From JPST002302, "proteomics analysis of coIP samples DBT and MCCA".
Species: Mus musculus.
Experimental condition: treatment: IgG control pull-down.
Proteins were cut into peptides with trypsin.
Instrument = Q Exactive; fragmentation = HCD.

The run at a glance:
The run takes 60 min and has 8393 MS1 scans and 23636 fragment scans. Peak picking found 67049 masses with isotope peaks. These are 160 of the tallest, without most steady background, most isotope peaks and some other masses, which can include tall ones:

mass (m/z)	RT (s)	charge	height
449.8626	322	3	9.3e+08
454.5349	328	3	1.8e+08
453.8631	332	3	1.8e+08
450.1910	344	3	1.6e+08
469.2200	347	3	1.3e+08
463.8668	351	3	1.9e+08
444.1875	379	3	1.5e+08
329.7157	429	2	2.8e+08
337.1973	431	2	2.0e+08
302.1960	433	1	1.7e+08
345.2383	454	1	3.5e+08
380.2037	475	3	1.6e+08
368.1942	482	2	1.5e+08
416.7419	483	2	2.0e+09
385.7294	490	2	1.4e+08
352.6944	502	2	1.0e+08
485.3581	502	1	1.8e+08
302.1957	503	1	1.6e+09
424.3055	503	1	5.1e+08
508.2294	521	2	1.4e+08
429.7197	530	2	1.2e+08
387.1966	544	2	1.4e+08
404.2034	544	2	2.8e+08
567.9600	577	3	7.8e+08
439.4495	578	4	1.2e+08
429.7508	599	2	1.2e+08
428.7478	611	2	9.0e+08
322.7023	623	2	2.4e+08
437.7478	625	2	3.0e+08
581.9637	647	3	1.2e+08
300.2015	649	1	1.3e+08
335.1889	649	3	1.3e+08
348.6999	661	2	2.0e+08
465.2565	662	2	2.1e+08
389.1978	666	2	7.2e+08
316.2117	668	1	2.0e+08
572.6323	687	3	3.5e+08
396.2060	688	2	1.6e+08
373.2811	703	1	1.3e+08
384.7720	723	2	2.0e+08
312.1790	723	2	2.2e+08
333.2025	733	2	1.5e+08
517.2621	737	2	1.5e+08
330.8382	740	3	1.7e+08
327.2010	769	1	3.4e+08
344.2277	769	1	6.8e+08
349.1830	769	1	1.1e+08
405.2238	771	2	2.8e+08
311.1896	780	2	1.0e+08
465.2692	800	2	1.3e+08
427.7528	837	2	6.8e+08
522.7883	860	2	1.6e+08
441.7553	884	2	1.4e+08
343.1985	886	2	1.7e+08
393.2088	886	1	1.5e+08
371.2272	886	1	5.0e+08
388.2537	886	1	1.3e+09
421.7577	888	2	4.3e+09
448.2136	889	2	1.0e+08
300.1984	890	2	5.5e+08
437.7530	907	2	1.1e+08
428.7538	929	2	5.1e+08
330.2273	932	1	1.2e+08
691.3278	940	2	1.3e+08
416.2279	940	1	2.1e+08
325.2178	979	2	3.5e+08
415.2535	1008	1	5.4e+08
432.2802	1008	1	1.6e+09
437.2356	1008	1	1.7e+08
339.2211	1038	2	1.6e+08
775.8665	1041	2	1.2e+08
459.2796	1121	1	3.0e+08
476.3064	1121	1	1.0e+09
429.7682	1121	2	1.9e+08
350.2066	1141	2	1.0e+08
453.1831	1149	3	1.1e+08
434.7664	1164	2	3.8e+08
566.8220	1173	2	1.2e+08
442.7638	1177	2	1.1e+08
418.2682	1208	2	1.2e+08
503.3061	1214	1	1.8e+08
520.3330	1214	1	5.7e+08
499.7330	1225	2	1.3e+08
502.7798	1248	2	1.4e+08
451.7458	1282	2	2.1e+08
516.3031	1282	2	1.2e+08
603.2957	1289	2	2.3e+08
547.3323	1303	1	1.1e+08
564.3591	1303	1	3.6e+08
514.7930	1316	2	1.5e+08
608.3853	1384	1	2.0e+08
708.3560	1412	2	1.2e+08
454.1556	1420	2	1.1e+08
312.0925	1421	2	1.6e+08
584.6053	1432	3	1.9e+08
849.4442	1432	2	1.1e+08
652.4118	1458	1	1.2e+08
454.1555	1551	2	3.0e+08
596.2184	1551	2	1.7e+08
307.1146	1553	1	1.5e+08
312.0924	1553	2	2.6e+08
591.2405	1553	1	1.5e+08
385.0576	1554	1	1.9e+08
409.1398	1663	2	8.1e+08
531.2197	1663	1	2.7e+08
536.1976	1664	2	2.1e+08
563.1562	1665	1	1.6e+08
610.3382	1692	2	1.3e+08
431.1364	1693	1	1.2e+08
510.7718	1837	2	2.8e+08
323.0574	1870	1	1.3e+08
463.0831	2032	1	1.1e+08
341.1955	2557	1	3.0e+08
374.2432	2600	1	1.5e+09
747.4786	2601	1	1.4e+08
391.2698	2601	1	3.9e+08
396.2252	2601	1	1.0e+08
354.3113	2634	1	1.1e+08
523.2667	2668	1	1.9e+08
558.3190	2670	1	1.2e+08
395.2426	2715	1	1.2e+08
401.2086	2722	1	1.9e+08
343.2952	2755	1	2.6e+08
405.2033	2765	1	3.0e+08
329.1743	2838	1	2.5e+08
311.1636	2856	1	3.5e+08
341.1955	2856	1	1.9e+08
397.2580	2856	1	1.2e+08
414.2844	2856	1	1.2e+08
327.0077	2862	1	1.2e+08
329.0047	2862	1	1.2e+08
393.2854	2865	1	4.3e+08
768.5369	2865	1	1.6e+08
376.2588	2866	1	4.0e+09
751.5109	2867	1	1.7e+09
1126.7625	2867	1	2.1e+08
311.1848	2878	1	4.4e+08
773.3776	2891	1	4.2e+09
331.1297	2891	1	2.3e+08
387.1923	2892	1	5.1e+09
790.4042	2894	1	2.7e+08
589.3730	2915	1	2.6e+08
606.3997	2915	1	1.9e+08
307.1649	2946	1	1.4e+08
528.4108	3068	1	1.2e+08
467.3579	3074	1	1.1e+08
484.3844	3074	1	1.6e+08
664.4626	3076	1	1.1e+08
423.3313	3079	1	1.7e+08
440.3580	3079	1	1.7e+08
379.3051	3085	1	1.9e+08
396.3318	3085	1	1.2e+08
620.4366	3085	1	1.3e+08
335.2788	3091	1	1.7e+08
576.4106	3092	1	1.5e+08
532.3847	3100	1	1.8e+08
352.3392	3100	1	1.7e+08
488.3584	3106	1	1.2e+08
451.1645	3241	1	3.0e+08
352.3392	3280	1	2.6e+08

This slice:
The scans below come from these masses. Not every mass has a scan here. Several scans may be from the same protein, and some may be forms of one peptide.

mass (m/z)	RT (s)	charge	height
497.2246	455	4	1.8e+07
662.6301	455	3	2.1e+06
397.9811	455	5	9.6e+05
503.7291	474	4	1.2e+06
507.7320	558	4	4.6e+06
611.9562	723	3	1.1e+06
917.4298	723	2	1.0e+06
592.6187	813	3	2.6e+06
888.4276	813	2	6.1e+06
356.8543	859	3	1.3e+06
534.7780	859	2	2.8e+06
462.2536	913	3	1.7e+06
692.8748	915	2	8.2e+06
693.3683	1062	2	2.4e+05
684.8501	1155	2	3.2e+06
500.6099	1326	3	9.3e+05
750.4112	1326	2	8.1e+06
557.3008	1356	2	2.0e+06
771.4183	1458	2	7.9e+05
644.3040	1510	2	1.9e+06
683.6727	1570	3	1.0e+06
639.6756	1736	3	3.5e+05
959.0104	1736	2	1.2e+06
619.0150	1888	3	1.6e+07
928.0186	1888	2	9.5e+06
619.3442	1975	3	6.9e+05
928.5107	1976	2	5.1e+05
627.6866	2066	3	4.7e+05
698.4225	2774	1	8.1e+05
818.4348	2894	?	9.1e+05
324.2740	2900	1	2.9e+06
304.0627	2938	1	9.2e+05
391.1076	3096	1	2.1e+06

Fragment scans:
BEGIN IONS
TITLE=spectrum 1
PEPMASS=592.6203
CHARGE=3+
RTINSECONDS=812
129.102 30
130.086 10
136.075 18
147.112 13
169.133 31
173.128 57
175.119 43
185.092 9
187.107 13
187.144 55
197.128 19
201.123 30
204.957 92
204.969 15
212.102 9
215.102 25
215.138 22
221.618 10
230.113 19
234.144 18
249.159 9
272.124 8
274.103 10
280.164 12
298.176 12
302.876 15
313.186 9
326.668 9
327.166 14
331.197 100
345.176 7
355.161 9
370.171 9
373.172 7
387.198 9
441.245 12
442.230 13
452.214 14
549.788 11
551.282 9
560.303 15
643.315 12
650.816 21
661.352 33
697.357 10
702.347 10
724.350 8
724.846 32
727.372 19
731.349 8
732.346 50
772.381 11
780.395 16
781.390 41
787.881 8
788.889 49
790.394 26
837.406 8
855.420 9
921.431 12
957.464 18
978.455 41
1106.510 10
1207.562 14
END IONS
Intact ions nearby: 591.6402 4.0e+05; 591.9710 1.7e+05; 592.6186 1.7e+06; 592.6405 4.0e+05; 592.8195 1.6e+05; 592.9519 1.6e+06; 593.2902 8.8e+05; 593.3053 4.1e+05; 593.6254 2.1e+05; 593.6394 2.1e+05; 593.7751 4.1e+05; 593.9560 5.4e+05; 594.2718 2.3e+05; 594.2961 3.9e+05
Ranked matches:
1) VDGTPVTQGMETTQPSK	99%
Protein: Anti-human Langerin 2G3 lambda chain (G0YP42)
Peaks accounted for:
  147.112 y1
  234.144 y2
  331.197 y3
  560.303 y5
  661.352 y6
  790.394 y7
  921.431 y8
  978.455 y9
  1106.510 y10
  1207.562 y11
  702.347 y13^2+
  215.102 b2
  272.124 b3
  373.172 b4
  855.420 b9
  129.102 y1-H2O
  130.086 y1-NH3
  313.186 y3-H2O
  441.245 y4-H2O
  442.230 y4-NH3
  221.618 y4-NH3^2+
  772.381 y7-H2O
  355.161 b4-H2O
  452.214 b5-H2O
  551.282 b6-H2O
  780.395 b8-H2O
  837.406 b9-H2O
  187.107 a2
  345.176 a4
  274.103 internal-DGT
  280.164 internal-TPV-H2O
  298.176 internal-TPV
  327.166 internal-TQP

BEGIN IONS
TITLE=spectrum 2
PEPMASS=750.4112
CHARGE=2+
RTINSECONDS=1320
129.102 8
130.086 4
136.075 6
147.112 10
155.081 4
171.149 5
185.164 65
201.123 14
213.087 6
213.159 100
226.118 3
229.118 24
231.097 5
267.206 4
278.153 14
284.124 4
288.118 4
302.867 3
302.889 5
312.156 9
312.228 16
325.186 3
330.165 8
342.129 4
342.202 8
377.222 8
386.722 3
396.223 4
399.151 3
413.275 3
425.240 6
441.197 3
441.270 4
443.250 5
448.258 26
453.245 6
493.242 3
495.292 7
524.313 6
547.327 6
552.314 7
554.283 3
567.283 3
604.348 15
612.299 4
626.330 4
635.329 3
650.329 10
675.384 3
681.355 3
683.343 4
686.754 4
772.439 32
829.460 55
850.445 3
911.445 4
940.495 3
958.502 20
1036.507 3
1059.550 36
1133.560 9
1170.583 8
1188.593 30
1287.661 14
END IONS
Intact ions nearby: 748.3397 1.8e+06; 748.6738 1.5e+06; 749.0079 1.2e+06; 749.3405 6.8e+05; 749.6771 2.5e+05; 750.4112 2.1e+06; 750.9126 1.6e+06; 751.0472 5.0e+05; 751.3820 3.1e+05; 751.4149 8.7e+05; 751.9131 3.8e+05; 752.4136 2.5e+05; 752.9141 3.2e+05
Ranked matches:
1) VLVETEGPAGVAVMK	99%
Protein: Enoyl-CoA delta isomerase 1, mitochondrial (Eci1, P42125)
Peaks accounted for:
  147.112 y1
  278.153 y2
  377.222 y3
  448.258 y4
  547.327 y5
  604.348 y6
  675.384 y7
  772.439 y8
  386.722 y8^2+
  829.460 y9
  958.502 y10
  1059.550 y11
  1188.593 y12
  1287.661 y13
  213.159 b2
  312.228 b3
  441.270 b4
  129.102 y1-H2O
  130.086 y1-NH3
  940.495 y10-H2O
  1170.583 y12-H2O
  635.329 y13-H2O^2+
  524.313 b5-H2O
  185.164 a2
  413.275 a4
  155.081 internal-GP
  201.123 internal-VE-CO
  213.087 internal-ET-H2O
  226.118 internal-GPA
  229.118 internal-VE
  231.097 internal-ET
  284.124 internal-EGP
  288.118 internal-TEG
  312.156 internal-VET-H2O
  325.186 internal-PAGV
  330.165 internal-VET
  342.202 internal-LVE
  396.223 internal-PAGVA
  443.250 internal-LVET
  495.292 internal-PAGVAV

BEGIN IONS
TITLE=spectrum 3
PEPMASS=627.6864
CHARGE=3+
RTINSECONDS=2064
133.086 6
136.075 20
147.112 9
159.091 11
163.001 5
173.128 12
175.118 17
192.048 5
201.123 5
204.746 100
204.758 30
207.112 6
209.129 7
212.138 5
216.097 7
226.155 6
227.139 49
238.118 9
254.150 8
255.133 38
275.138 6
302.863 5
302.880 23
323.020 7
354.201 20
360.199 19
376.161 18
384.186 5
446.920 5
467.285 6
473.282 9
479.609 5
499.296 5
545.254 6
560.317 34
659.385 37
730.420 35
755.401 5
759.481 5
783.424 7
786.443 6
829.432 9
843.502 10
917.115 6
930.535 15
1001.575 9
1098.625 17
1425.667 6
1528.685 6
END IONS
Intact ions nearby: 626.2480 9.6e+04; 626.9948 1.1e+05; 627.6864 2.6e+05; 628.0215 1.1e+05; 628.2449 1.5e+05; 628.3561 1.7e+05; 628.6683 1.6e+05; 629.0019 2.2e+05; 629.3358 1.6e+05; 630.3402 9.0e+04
Ranked matches:
1) (+26)-DIVLTQSPASLAVSLGQR	85%
Protein: Ig kappa chain V-III region PC 6684 (P01670)
Peaks accounted for:
  175.118 y1
  360.199 y3
  473.282 y4
  560.317 y5
  659.385 y6
  730.420 y7
  843.502 y8
  930.535 y9
  1001.575 y10
  1098.625 y11
  255.133 b2
  354.201 b3
  467.285 b4
  783.424 b7
  227.139 a2
  173.128 internal-SL-CO
  201.123 internal-SL
  216.097 internal-QS
  384.186 internal-QSPA

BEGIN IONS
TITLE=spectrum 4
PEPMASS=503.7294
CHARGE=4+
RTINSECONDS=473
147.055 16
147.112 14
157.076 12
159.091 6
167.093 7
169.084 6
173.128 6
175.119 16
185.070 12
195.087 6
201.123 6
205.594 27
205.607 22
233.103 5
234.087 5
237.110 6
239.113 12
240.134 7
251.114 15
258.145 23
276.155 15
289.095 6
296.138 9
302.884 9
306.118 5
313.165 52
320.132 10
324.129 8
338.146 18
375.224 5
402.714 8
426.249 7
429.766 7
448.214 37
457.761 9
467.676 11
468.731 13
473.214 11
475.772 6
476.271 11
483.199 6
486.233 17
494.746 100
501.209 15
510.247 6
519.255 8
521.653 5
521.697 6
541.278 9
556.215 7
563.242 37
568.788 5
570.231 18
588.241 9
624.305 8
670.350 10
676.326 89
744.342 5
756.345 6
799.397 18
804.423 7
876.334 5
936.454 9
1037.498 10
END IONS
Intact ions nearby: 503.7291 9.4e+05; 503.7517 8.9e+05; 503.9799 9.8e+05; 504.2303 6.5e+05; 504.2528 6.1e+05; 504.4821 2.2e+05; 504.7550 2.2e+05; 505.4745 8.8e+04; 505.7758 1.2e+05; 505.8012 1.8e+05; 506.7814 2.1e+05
Ranked matches:
1) (+26)-HSSYSC(cam)QVTHEGHTVEK	85%
Protein: Anti-human Langerin 2G3 lambda chain (G0YP42)
Peaks accounted for:
  147.112 y1
  276.155 y2
  375.224 y3
  476.271 y4
  670.350 y6
  799.397 y7
  936.454 y8
  468.731 y8^2+
  1037.498 y9
  519.255 y9^2+
  568.788 y10^2+
  756.345 y13^2+
  251.114 b2
  338.146 b3
  501.209 b4
  588.241 b5
  876.334 b7
  258.145 y2-H2O
  510.247 y9-H2O^2+
  624.305 y11-NH3^2+
  233.103 b2-H2O
  320.132 b3-H2O
  483.199 b4-H2O
  570.231 b5-H2O
  473.214 a4
  296.138 internal-GHT
  306.118 internal-HEG-H2O
  324.129 internal-HEG

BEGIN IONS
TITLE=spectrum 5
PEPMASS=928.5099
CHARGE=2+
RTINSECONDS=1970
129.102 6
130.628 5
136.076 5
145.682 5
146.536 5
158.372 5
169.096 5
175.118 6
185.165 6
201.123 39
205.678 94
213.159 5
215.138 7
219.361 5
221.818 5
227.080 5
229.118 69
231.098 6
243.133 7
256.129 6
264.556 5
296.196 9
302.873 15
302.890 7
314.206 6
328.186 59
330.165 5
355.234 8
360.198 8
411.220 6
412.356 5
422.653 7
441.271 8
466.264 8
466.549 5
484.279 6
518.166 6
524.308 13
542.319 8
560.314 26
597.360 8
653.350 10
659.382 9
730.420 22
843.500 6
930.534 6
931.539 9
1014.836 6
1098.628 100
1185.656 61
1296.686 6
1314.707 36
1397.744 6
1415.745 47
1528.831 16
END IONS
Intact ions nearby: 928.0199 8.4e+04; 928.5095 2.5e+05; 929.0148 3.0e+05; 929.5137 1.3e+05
Compared with scan 3, the neutral mass is about 25.03 Da lighter. Shared peaks include scan 3's y1, y3, y5, y6, y7, y8, y9 and y11.
Ranked matches:
1) DIVLTQ(deam)SPASLAVSLGQR	99%
Protein: Ig kappa chain V-III region PC 6684 (P01670)
Peaks accounted for:
  175.118 y1
  360.198 y3
  560.314 y5
  659.382 y6
  730.420 y7
  843.500 y8
  930.534 y9
  1098.628 y11
  1185.656 y12
  1314.707 y13
  1415.745 y14
  1528.831 y15
  229.118 b2
  328.186 b3
  441.271 b4
  542.319 b5
  1397.744 y14-H2O
  524.308 b5-H2O
  653.350 b6-H2O
  201.123 a2
  169.096 internal-PA
  185.165 internal-IV-CO
  213.159 internal-IV
  215.138 internal-LT
  231.098 internal-TQ(deam)
  256.129 internal-SPA
  296.196 internal-VLT-H2O
  314.206 internal-VLT

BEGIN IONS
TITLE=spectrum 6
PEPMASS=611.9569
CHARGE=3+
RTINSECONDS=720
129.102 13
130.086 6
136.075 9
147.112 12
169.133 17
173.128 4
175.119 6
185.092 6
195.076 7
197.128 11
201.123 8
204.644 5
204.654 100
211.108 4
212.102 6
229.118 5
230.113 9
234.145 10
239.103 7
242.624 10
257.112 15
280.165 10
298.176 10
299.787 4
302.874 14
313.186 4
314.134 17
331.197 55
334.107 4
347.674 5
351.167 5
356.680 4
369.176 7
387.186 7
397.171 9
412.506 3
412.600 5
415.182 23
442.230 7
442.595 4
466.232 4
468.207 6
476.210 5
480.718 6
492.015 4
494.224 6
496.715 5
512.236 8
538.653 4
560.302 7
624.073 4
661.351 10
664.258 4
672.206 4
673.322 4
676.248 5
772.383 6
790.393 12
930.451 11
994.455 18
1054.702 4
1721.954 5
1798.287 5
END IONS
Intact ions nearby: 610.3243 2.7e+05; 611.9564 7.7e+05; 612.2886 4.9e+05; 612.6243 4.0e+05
Relative to scan 1, this peptide measures about 58.01 Da heavier. Recurring here: that scan's y1, y2, y3, y5, y6 and y7.
Ranked matches:
1) (ac)-VDGTPVTQGM(ox)ETTQPSK	90%
Protein: Anti-human Langerin 2G3 lambda chain (G0YP42)
Peaks accounted for:
  147.112 y1
  234.145 y2
  331.197 y3
  560.302 y5
  661.351 y6
  790.393 y7
  994.455 y9
  257.112 b2
  314.134 b3
  415.182 b4
  512.236 b5
  129.102 y1-H2O
  130.086 y1-NH3
  313.186 y3-H2O
  442.230 y4-NH3
  772.383 y7-H2O
  387.186 y7-NH3^2+
  930.451 y9-CH4SO
  239.103 b2-H2O
  397.171 b4-H2O
  494.224 b5-H2O
  229.118 a2
  280.165 internal-TPV-H2O
  298.176 internal-TPV
  334.107 internal-GM(ox)E

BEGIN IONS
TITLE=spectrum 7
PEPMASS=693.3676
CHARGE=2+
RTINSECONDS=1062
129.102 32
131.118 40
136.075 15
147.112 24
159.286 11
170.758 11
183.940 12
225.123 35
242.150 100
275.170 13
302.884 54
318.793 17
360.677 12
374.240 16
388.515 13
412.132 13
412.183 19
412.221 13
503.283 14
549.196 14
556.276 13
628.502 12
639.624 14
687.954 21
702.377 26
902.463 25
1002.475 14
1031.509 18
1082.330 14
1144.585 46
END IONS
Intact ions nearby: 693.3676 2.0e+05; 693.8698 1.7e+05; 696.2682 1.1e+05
Ranked matches:
1) LQLEAQ(deam)AQEVQK	95%
Protein: Small ribosomal subunit protein mS26 (Mrps26, Q80ZS3)
Peaks accounted for:
  147.112 y1
  275.170 y2
  374.240 y3
  503.283 y4
  702.377 y6
  902.463 y8
  1031.509 y9
  1144.585 y10
  242.150 b2
  129.102 y1-H2O
  225.123 b2-NH3

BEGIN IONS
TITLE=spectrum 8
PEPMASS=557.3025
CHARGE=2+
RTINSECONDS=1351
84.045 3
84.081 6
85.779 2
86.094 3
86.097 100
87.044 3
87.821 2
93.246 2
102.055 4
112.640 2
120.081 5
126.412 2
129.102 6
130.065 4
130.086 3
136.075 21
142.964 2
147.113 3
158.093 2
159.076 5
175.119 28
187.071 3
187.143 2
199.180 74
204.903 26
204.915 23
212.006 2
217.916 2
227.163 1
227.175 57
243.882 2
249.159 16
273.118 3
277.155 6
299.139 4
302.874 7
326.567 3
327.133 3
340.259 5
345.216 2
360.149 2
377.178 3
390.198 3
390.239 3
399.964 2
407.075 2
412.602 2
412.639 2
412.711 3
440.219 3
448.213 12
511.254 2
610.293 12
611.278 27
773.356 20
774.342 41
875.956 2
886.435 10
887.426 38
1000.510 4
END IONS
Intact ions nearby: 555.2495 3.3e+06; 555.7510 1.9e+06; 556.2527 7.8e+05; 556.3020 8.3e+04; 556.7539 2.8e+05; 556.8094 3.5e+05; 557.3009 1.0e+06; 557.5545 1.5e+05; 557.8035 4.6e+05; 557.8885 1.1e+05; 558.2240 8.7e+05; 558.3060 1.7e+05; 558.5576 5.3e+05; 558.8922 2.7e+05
Ranked matches:
1) LLIYYASN(deam)R	99%
Protein: MAb 6H10 light chain (LC, A0A0U5BC76)
Peaks accounted for:
  175.119 y1
  377.178 y3
  448.213 y4
  611.278 y5
  774.342 y6
  887.426 y7
  1000.510 y8
  227.175 b2
  340.259 b3
  158.093 y1-NH3
  273.118 y2-NH3
  360.149 y3-NH3
  199.180 a2
  159.076 internal-AS
  249.159 internal-IY-CO
  277.155 internal-IY
  299.139 internal-YY-CO
  327.133 internal-YY
  390.239 internal-LIY
  440.219 internal-IYY
  511.254 internal-IYYA
  86.097 imm. L/I
  136.075 imm. Y

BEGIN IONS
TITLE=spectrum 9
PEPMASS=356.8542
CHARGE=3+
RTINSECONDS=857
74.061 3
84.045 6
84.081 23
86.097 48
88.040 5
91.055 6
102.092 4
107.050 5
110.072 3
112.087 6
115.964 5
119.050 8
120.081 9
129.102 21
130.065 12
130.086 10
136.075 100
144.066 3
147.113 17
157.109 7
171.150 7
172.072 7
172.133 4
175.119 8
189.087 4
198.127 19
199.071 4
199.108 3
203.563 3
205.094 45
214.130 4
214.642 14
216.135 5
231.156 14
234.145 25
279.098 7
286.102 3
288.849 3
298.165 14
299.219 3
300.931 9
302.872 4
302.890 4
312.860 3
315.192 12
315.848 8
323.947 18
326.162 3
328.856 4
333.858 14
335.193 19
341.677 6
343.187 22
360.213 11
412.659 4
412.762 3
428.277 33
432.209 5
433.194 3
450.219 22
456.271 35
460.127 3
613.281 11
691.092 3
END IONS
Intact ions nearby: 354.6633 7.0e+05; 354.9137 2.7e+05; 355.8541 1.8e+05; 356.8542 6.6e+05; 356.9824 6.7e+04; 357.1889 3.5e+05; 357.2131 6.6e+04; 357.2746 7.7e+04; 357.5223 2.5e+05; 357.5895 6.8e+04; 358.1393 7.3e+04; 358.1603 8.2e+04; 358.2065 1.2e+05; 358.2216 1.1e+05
Ranked matches:
1) RWIYDTSK	99%
Protein: Anti-MOG Z12 variable light chain (Igkv4-70, Q8VDD0)
Peaks accounted for:
  147.113 y1
  74.061 y1^2+
  234.145 y2
  335.193 y3
  450.219 y4
  613.281 y5
  343.187 b2
  456.271 b3
  129.102 y1-H2O
  130.086 y1-NH3
  216.135 y2-H2O
  432.209 y4-H2O
  433.194 y4-NH3
  326.162 b2-NH3
  315.192 a2
  428.277 a3
  189.087 internal-TS
  279.098 internal-YD
  84.081 imm. K-NH3
  86.097 imm. L/I
  88.040 imm. D
  112.087 imm. R-NH3
  136.075 imm. Y

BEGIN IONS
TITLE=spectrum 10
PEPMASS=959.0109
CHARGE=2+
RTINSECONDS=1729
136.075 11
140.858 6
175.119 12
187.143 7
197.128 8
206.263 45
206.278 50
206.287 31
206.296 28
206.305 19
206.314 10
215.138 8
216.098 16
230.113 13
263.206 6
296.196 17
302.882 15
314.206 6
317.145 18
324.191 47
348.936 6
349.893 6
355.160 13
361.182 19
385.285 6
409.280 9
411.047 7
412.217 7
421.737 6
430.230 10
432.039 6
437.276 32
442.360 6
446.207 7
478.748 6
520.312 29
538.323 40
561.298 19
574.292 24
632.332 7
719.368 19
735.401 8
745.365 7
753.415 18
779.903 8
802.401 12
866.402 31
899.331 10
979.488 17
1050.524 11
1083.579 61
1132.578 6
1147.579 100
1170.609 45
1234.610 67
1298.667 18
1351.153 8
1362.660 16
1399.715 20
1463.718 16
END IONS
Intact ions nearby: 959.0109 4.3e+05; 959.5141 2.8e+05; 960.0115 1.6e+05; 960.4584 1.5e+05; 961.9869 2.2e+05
Ranked matches:
1) QIVLTQSPAIM(ox)SASLGER	99%
Protein: LOC100046793 protein (LOC100046793, A0A5E3)
Peaks accounted for:
  175.119 y1
  361.182 y3
  561.298 y5
  632.332 y6
  719.368 y7
  866.402 y8
  979.488 y9
  1050.524 y10
  1147.579 y11
  574.292 y11^2+
  1234.610 y12
  1362.660 y13
  1463.718 y14
  802.401 y8-CH4SO
  1083.579 y11-CH4SO
  1170.609 y12-CH4SO
  1298.667 y13-CH4SO
  1399.715 y14-CH4SO
  779.903 y15-H2O^2+
  324.191 b3-NH3
  437.276 b4-NH3
  538.323 b5-NH3
  753.415 b7-NH3
  187.143 internal-LT-CO
  197.128 internal-LT-H2O
  215.138 internal-LT
  216.098 internal-QS
  230.113 internal-TQ
  296.196 internal-VLT-H2O
  314.206 internal-VLT
  317.145 internal-TQS
  430.230 internal-LTQS

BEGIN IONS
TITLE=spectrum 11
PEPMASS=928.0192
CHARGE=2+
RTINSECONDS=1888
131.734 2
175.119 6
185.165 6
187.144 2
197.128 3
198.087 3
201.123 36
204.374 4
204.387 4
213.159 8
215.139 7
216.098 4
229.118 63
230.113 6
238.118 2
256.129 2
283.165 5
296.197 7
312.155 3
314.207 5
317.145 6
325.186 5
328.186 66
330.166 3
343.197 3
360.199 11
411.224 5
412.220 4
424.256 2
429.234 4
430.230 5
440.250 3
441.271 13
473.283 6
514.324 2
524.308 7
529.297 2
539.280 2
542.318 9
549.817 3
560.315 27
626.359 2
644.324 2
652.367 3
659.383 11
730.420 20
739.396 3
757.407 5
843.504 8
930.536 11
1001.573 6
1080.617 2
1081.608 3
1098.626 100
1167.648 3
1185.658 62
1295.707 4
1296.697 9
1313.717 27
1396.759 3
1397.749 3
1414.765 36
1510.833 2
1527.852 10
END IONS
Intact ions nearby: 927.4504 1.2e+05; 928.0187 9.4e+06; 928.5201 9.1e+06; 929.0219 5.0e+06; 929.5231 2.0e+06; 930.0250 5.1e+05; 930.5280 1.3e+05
Compared with scan 5, the neutral mass is about 0.98 Da lighter. The peaks in common include that scan's y3, y5, y6, y7, y8, y9, y11 and y12. Moved by the same mass: scan 5's y13 to 1313.717, y14 to 1414.765, y15 to 1527.852.
Ranked matches:
1) DIVLTQSPASLAVSLGQR	99%
Protein: Ig kappa chain V-III region PC 6684 (P01670)
Peaks accounted for:
  175.119 y1
  360.199 y3
  473.283 y4
  560.315 y5
  659.383 y6
  730.420 y7
  843.504 y8
  930.536 y9
  1001.573 y10
  1098.626 y11
  549.817 y11^2+
  1185.658 y12
  1313.717 y13
  1414.765 y14
  1527.852 y15
  229.118 b2
  328.186 b3
  441.271 b4
  542.318 b5
  757.407 b7
  1080.617 y11-H2O
  1081.608 y11-NH3
  1167.648 y12-H2O
  1296.697 y13-NH3
  1396.759 y14-H2O
  1397.749 y14-NH3
  1510.833 y15-NH3
  524.308 b5-H2O
  652.367 b6-H2O
  739.396 b7-H2O
  201.123 a2
  514.324 a5
  185.165 internal-IV-CO
  187.144 internal-LT-CO
  197.128 internal-LT-H2O
  198.087 internal-QS-H2O
  213.159 internal-IV
  215.139 internal-LT
  216.098 internal-QS
  230.113 internal-TQ
  238.118 internal-SPA-H2O
  256.129 internal-SPA
  296.197 internal-VLT-H2O
  314.207 internal-VLT
  317.145 internal-TQS
  325.186 internal-LTQ-H2O
  343.197 internal-LTQ
  430.230 internal-LTQS
  440.250 internal-PASLA

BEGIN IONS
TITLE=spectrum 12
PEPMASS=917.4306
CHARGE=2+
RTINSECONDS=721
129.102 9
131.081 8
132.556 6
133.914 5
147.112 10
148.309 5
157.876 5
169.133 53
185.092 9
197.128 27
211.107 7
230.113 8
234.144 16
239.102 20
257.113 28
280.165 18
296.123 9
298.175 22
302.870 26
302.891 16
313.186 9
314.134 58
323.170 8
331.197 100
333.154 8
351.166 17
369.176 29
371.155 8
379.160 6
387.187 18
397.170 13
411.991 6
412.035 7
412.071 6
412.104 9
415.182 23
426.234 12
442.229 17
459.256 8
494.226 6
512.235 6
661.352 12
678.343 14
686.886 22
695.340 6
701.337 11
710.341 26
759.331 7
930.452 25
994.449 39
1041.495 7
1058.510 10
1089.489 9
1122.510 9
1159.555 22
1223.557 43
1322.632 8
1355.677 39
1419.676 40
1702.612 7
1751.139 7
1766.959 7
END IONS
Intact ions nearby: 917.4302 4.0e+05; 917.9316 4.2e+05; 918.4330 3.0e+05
The same neutral mass as scan 6, at another charge and at about the same time. Recurring here: scan 6's b3, b4, b5, y1, y2, y3, y6 and y9.
Ranked matches:
1) (ac)-VDGTPVTQGM(ox)ETTQPSK	85%
Protein: Anti-human Langerin 2G3 lambda chain (G0YP42)
Peaks accounted for:
  147.112 y1
  234.144 y2
  331.197 y3
  459.256 y4
  661.352 y6
  994.449 y9
  1122.510 y10
  1223.557 y11
  1322.632 y12
  1419.676 y13
  710.341 y13^2+
  257.113 b2
  314.134 b3
  415.182 b4
  512.235 b5
  129.102 y1-H2O
  313.186 y3-H2O
  442.229 y4-NH3
  930.452 y9-CH4SO
  1058.510 y10-CH4SO
  1159.555 y11-CH4SO
  1355.677 y13-CH4SO
  678.343 y13-CH4SO^2+
  701.337 y13-H2O^2+
  239.102 b2-H2O
  296.123 b3-H2O
  397.170 b4-H2O
  494.226 b5-H2O
  387.187 a4
  169.133 internal-PV-CO
  185.092 internal-PS
  197.128 internal-PV
  230.113 internal-TQ
  280.165 internal-TPV-H2O
  298.175 internal-TPV
  371.155 internal-DGTP
  426.234 internal-PVTQ

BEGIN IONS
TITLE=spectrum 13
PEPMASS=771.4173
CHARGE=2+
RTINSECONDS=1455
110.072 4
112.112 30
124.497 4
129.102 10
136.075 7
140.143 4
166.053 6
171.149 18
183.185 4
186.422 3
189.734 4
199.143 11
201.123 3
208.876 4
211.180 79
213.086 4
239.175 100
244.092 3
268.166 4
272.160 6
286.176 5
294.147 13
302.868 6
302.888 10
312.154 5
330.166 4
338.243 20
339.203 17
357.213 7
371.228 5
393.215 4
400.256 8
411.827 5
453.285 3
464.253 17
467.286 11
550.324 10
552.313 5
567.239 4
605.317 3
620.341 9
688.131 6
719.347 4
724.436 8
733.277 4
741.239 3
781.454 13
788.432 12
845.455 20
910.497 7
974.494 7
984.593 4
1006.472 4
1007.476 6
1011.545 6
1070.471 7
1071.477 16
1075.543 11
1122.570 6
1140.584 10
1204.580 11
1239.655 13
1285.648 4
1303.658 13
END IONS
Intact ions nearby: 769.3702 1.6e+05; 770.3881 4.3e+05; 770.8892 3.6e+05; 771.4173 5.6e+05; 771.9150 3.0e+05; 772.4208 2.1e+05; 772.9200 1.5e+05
Ranked matches:
1) (+26)-VLVETEGPAGVAVM(ox)K	80%
Protein: Enoyl-CoA delta isomerase 1, mitochondrial (Eci1, P42125), if the peptide is right
Peaks accounted for:
  294.147 y2
  393.215 y3
  464.253 y4
  620.341 y6
  788.432 y8
  845.455 y9
  974.494 y10
  1075.543 y11
  1204.580 y12
  1303.658 y13
  239.175 b2
  338.243 b3
  467.286 b4
  129.102 y1-H2O
  400.256 y4-CH4SO
  724.436 y8-CH4SO
  781.454 y9-CH4SO
  910.497 y10-CH4SO
  1011.545 y11-CH4SO
  1140.584 y12-CH4SO
  1239.655 y13-CH4SO
  1285.648 y13-H2O
  550.324 b5-H2O
  211.180 a2
  312.154 internal-VET-H2O
  330.166 internal-VET

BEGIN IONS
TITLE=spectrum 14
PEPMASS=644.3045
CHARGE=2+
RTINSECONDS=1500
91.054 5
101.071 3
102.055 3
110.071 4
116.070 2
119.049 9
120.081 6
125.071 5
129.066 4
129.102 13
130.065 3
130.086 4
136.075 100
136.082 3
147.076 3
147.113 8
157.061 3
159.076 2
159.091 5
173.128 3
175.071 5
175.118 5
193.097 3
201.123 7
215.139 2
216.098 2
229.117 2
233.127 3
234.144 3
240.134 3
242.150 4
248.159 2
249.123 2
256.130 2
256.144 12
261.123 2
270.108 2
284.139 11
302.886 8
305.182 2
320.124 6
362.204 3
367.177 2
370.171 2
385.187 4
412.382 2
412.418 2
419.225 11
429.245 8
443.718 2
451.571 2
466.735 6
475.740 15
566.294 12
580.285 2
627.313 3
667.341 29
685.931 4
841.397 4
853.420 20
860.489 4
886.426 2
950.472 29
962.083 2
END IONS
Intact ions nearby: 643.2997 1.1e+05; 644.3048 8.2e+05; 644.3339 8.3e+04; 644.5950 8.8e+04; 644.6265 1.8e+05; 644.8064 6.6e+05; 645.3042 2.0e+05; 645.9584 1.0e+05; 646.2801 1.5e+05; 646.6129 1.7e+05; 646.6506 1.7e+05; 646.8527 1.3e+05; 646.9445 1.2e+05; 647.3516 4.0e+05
Ranked matches:
1) SSYPWTFGGGTK	99%
Protein: Anti-MOG Z12 variable light chain (Igkv4-70, Q8VDD0)
Peaks accounted for:
  147.113 y1
  248.159 y2
  305.182 y3
  362.204 y4
  419.225 y5
  566.294 y6
  667.341 y7
  853.420 y8
  950.472 y9
  475.740 y9^2+
  175.071 b2
  129.102 y1-H2O
  130.086 y1-NH3
  466.735 y9-H2O^2+
  157.061 b2-H2O
  320.124 b3-H2O
  147.076 a2
  159.076 internal-GT
  216.098 internal-GGT
  233.127 internal-YP-CO
  249.123 internal-TF
  256.144 internal-PW-CO
  261.123 internal-YP
  284.139 internal-PW
  367.177 internal-PWT-H2O
  385.187 internal-PWT
  120.081 imm. F
  136.075 imm. Y
  159.091 imm. W

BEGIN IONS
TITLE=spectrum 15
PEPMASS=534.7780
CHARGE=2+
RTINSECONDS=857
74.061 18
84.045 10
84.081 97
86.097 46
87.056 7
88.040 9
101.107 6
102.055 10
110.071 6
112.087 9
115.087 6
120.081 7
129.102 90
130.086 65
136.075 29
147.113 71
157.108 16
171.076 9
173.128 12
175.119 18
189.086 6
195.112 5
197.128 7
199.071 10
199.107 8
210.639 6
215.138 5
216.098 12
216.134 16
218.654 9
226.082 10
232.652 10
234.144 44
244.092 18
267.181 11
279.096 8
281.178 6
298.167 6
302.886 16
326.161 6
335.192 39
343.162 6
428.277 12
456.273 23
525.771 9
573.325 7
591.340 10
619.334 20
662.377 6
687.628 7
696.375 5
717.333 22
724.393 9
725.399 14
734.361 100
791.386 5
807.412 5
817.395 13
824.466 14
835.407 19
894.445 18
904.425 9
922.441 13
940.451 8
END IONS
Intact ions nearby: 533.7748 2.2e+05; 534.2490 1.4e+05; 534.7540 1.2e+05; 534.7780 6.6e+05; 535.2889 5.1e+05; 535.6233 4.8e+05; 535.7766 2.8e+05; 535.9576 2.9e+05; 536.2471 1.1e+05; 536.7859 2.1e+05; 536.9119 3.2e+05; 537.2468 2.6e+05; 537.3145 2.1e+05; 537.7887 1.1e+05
Same neutral mass as scan 9, in a different charge state and at about the same time. Shared peaks include scan 9's b3, y1, y2 and y3.
Ranked matches:
1) RWIYDTSK	99%
Protein: Anti-MOG Z12 variable light chain (Igkv4-70, Q8VDD0)
Peaks accounted for:
  147.113 y1
  234.144 y2
  335.192 y3
  456.273 b3
  619.334 b4
  734.361 b5
  835.407 b6
  922.441 b7
  129.102 y1-H2O
  130.086 y1-NH3
  216.134 y2-H2O
  326.161 b2-NH3
  717.333 b5-NH3
  817.395 b6-H2O
  904.425 b7-H2O
  428.277 a3
  591.340 a4
  807.412 a6
  894.445 a7
  525.771 prec-H2O^2+
  171.076 internal-TS-H2O
  189.086 internal-TS
  279.096 internal-YD
  74.061 imm. T
  84.081 imm. K-NH3
  86.097 imm. L/I
  88.040 imm. D
  101.107 imm. K
  112.087 imm. R-NH3
  136.075 imm. Y

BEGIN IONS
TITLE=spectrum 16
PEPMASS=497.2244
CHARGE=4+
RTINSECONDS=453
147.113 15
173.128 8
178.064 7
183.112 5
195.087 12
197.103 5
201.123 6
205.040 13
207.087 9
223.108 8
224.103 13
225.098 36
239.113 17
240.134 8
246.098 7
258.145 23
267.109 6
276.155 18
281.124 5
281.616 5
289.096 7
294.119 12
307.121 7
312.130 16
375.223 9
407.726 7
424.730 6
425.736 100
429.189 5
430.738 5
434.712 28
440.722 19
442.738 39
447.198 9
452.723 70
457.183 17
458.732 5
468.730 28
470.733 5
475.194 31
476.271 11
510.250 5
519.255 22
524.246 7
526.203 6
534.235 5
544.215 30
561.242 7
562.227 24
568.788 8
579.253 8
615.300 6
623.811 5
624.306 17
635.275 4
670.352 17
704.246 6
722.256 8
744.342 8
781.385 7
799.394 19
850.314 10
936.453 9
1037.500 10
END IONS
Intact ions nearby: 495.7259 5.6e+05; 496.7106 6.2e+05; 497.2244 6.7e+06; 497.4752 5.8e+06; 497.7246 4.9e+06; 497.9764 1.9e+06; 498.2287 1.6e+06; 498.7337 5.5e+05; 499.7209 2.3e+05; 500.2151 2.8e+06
Against scan 4, the neutral mass is about 26.02 Da lighter. The peaks in common include that scan's y4, y6, y7, y8, y8^2+, y9, y9^2+ and y10^2+. Moved by the same mass: that scan's b2 to 225.098, b3 to 312.130, b4 to 475.194, b5 to 562.227, b7 to 850.314.
Ranked matches:
1) HSSYSC(cam)QVTHEGHTVEK	99%
Protein: Anti-human Langerin 2G3 lambda chain (G0YP42)
Peaks accounted for:
  147.113 y1
  276.155 y2
  375.223 y3
  476.271 y4
  670.352 y6
  799.394 y7
  936.453 y8
  468.730 y8^2+
  1037.500 y9
  519.255 y9^2+
  568.788 y10^2+
  225.098 b2
  312.130 b3
  475.194 b4
  562.227 b5
  281.616 b5^2+
  722.256 b6
  850.314 b7
  258.145 y2-H2O
  781.385 y7-H2O
  510.250 y9-H2O^2+
  623.811 y11-H2O^2+
  624.306 y11-NH3^2+
  207.087 b2-H2O
  294.119 b3-H2O
  457.183 b4-H2O
  544.215 b5-H2O
  704.246 b6-H2O
  197.103 a2
  447.198 a4
  534.235 a5
  173.128 internal-VT-CO
  183.112 internal-VT-H2O
  195.087 internal-GH
  201.123 internal-VT
  239.113 internal-TH
  267.109 internal-HE
  289.096 internal-C(cam)Q

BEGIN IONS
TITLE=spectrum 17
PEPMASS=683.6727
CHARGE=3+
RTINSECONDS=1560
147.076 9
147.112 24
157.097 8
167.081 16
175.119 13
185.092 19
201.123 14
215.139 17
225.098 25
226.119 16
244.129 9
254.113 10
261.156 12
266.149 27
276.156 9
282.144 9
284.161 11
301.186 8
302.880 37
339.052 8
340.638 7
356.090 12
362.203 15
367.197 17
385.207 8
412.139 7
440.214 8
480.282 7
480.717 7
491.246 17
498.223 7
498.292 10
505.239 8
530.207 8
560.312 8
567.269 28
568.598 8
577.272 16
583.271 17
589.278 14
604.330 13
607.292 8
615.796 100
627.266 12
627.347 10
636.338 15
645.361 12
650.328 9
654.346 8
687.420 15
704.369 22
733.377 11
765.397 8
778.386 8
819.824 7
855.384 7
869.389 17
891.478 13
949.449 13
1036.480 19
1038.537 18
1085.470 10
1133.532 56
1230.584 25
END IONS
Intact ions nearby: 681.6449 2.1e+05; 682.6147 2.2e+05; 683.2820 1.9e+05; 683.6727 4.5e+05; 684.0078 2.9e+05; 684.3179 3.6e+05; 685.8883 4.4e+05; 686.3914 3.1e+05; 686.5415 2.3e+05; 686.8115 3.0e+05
Ranked matches:
1) SSPSVTLFPPSSEELETNK	99%
Protein: Anti-human Langerin 2G3 lambda chain (G0YP42)
Peaks accounted for:
  147.112 y1
  261.156 y2
  362.203 y3
  491.246 y4
  604.330 y5
  733.377 y6
  949.449 y8
  1036.480 y9
  1133.532 y10
  567.269 y10^2+
  1230.584 y11
  615.796 y11^2+
  254.113 b3-H2O
  440.214 b5-H2O
  654.346 b7-H2O
  147.076 a2
  244.129 a3
  157.097 internal-SP-CO
  167.081 internal-SP-H2O
  185.092 internal-SP
  201.123 internal-VT
  215.139 internal-TL
  266.149 internal-PSV-H2O
  282.144 internal-PPS
  284.161 internal-PSV
  385.207 internal-PSVT
  498.223 internal-PPSSE
  498.292 internal-PSVTL
  530.207 internal-PSSEE
  627.266 internal-PPSSEE
  645.361 internal-PSVTLF

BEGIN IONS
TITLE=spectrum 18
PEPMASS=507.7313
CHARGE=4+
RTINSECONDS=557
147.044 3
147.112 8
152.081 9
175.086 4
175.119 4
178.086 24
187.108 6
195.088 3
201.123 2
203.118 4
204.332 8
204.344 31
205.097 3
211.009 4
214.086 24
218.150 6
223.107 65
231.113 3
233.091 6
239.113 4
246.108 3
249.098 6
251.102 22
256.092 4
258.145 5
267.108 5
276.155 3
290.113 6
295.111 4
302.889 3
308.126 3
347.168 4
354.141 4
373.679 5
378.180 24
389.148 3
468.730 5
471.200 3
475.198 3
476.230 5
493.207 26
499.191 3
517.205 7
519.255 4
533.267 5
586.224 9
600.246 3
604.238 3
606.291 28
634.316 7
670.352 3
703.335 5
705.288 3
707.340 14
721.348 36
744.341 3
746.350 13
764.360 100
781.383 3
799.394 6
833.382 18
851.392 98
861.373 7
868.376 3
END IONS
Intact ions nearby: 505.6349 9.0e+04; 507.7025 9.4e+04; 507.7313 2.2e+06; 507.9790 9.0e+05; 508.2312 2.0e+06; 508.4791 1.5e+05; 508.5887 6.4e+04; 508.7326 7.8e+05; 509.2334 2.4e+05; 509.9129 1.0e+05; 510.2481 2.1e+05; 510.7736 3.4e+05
Ranked matches:
1) (ac)-HSSYSC(cam)QVTHEGHTVEK	40%
Protein: Anti-human Langerin 2G3 lambda chain (G0YP42), if the peptide is right
Peaks accounted for:
  147.112 y1
  276.155 y2
  670.352 y6
  799.394 y7
  468.730 y8^2+
  519.255 y9^2+
  267.108 b2
  354.141 b3
  517.205 b4
  604.238 b5
  258.145 y2-H2O
  781.383 y7-H2O
  249.098 b2-H2O
  499.191 b4-H2O
  586.224 b5-H2O
  152.081 a1
  239.113 a2

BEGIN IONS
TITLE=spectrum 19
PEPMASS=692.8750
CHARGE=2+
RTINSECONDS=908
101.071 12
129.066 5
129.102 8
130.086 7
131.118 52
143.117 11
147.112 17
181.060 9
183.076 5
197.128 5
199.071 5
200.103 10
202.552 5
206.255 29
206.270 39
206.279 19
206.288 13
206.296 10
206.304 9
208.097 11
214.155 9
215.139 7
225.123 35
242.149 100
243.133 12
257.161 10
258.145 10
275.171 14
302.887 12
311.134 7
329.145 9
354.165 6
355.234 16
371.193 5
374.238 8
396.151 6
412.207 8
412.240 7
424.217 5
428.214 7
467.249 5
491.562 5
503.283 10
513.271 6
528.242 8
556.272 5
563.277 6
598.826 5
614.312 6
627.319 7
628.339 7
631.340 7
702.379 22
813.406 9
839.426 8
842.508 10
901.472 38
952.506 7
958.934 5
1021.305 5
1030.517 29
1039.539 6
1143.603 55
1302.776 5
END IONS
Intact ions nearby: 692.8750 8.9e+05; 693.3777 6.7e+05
Against scan 7, the neutral mass is about 0.99 Da lighter. Shared peaks include scan 7's b2, y1, y2, y3, y4 and y6. Shifted by that mass: scan 7's y8 to 901.472, y9 to 1030.517, y10 to 1143.603.
Ranked matches:
1) LQLEAQAQEVQK	99%
Protein: Small ribosomal subunit protein mS26 (Mrps26, Q80ZS3)
Peaks accounted for:
  147.112 y1
  275.171 y2
  374.238 y3
  503.283 y4
  631.340 y5
  702.379 y6
  901.472 y8
  1030.517 y9
  1143.603 y10
  242.149 b2
  355.234 b3
  129.102 y1-H2O
  130.086 y1-NH3
  257.161 y2-H2O
  258.145 y2-NH3
  614.312 y5-NH3
  813.406 y7-NH3
  225.123 b2-NH3
  467.249 b4-NH3
  214.155 a2
  200.103 internal-AQ
  215.139 internal-LE-CO
  243.133 internal-LE
  311.134 internal-EAQ-H2O
  329.145 internal-EAQ
  371.193 internal-QLE
  428.214 internal-AQEV
  101.071 imm. Q

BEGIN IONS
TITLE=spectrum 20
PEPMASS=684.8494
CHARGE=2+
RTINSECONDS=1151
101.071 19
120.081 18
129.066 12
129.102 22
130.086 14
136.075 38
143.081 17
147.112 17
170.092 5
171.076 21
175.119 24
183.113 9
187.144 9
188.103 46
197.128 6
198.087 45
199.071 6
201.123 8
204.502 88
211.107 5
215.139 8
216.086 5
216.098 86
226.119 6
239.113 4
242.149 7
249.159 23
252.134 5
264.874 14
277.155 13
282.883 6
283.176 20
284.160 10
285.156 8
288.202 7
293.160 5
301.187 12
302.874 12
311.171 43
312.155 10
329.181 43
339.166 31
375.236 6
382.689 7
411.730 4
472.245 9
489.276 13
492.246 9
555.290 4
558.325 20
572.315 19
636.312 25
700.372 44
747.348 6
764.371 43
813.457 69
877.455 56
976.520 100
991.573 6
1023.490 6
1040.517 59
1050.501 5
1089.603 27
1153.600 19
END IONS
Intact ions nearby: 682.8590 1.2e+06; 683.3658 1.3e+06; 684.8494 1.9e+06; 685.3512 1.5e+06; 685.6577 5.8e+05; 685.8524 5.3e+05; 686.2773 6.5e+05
Ranked matches:
1) NTLYLQM(ox)NS(fo)LK	85%
Protein: Gamma heavy chain variable region (IgG1 TS1 VH, Q5F2I8)
Peaks accounted for:
  147.112 y1
  489.276 y4
  636.312 y5
  764.371 y6
  382.689 y6^2+
  877.455 y7
  1040.517 y8
  1153.600 y9
  216.098 b2
  329.181 b3
  492.246 b4
  129.102 y1-H2O
  130.086 y1-NH3
  472.245 y4-NH3
  700.372 y6-CH4SO
  747.348 y6-NH3
  813.457 y7-CH4SO
  976.520 y8-CH4SO
  1023.490 y8-NH3
  1089.603 y9-CH4SO
  198.087 b2-H2O
  199.071 b2-NH3
  311.171 b3-H2O
  312.155 b3-NH3
  188.103 a2
  301.187 a3
  197.128 internal-TL-H2O
  215.139 internal-TL
  277.155 internal-LY
  101.071 imm. Q
  136.075 imm. Y

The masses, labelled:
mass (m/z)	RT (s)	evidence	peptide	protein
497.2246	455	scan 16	HSSYSC(cam)QVTHEGHTVEK	Anti-human Langerin 2G3 lambda chain (G0YP42)
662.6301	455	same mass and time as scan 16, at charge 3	HSSYSC(cam)QVTHEGHTVEK	Anti-human Langerin 2G3 lambda chain (G0YP42)
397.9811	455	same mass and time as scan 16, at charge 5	HSSYSC(cam)QVTHEGHTVEK	Anti-human Langerin 2G3 lambda chain (G0YP42)
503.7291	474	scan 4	(+26)-HSSYSC(cam)QVTHEGHTVEK	Anti-human Langerin 2G3 lambda chain (G0YP42)
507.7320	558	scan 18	(ac)-HSSYSC(cam)QVTHEGHTVEK (only a guess)	Anti-human Langerin 2G3 lambda chain (G0YP42), if the peptide is right
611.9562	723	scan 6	(ac)-VDGTPVTQGM(ox)ETTQPSK	Anti-human Langerin 2G3 lambda chain (G0YP42)
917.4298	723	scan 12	(ac)-VDGTPVTQGM(ox)ETTQPSK	Anti-human Langerin 2G3 lambda chain (G0YP42)
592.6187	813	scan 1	VDGTPVTQGMETTQPSK	Anti-human Langerin 2G3 lambda chain (G0YP42)
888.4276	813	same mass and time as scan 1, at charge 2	VDGTPVTQGMETTQPSK	Anti-human Langerin 2G3 lambda chain (G0YP42)
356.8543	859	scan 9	RWIYDTSK	Igkv4-70
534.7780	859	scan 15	RWIYDTSK	Igkv4-70
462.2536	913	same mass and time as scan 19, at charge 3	LQLEAQAQEVQK	Mrps26
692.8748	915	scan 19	LQLEAQAQEVQK	Mrps26
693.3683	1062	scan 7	LQLEAQ(deam)AQEVQK	Mrps26
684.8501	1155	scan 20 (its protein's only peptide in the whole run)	NTLYLQM(ox)NS(fo)LK	IgG1 TS1 VH (rests on one peptide)
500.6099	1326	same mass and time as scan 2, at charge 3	VLVETEGPAGVAVMK	Eci1
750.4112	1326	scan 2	VLVETEGPAGVAVMK	Eci1
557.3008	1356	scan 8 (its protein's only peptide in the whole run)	LLIYYASN(deam)R	MAb 6H10 light chain (A0A0U5BC76) (rests on one peptide)
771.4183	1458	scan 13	(+26)-VLVETEGPAGVAVM(ox)K (uncertain)	Eci1, if the peptide is right
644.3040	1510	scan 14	SSYPWTFGGGTK	Igkv4-70
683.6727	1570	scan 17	SSPSVTLFPPSSEELETNK	Anti-human Langerin 2G3 lambda chain (G0YP42)
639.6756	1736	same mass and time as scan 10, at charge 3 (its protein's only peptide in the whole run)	QIVLTQSPAIM(ox)SASLGER	LOC100046793 protein (A0A5E3) (rests on one peptide)
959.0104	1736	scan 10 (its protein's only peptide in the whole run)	QIVLTQSPAIM(ox)SASLGER	LOC100046793 protein (A0A5E3) (rests on one peptide)
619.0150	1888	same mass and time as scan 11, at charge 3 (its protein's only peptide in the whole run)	DIVLTQSPASLAVSLGQR	Ig kappa chain V-III region PC 6684 (P01670) (rests on one peptide)
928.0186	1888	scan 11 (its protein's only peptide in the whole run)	DIVLTQSPASLAVSLGQR	Ig kappa chain V-III region PC 6684 (P01670) (rests on one peptide)
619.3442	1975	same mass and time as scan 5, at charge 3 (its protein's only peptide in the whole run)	DIVLTQ(deam)SPASLAVSLGQR	Ig kappa chain V-III region PC 6684 (P01670) (rests on one peptide)
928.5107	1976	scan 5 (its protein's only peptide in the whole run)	DIVLTQ(deam)SPASLAVSLGQR	Ig kappa chain V-III region PC 6684 (P01670) (rests on one peptide)
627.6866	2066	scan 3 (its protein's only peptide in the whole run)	(+26)-DIVLTQSPASLAVSLGQR	Ig kappa chain V-III region PC 6684 (P01670) (rests on one peptide)
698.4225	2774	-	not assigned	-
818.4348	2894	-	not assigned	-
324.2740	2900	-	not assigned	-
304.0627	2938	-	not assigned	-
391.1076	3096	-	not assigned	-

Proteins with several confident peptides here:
- Scans 1, 4, 6, 12, 16 and 17: 3 peptides of Anti-human Langerin 2G3 lambda chain (G0YP42). These scans cover residues 133-151, 172-188 and 210-226 of its 234 residues. Scan 18 may belong here too.
- Scans 9, 14 and 15: 2 peptides of Anti-MOG Z12 variable light chain (Igkv4-70, Q8VDD0). These scans cover residues 67-74 and 113-124 of its 134 residues.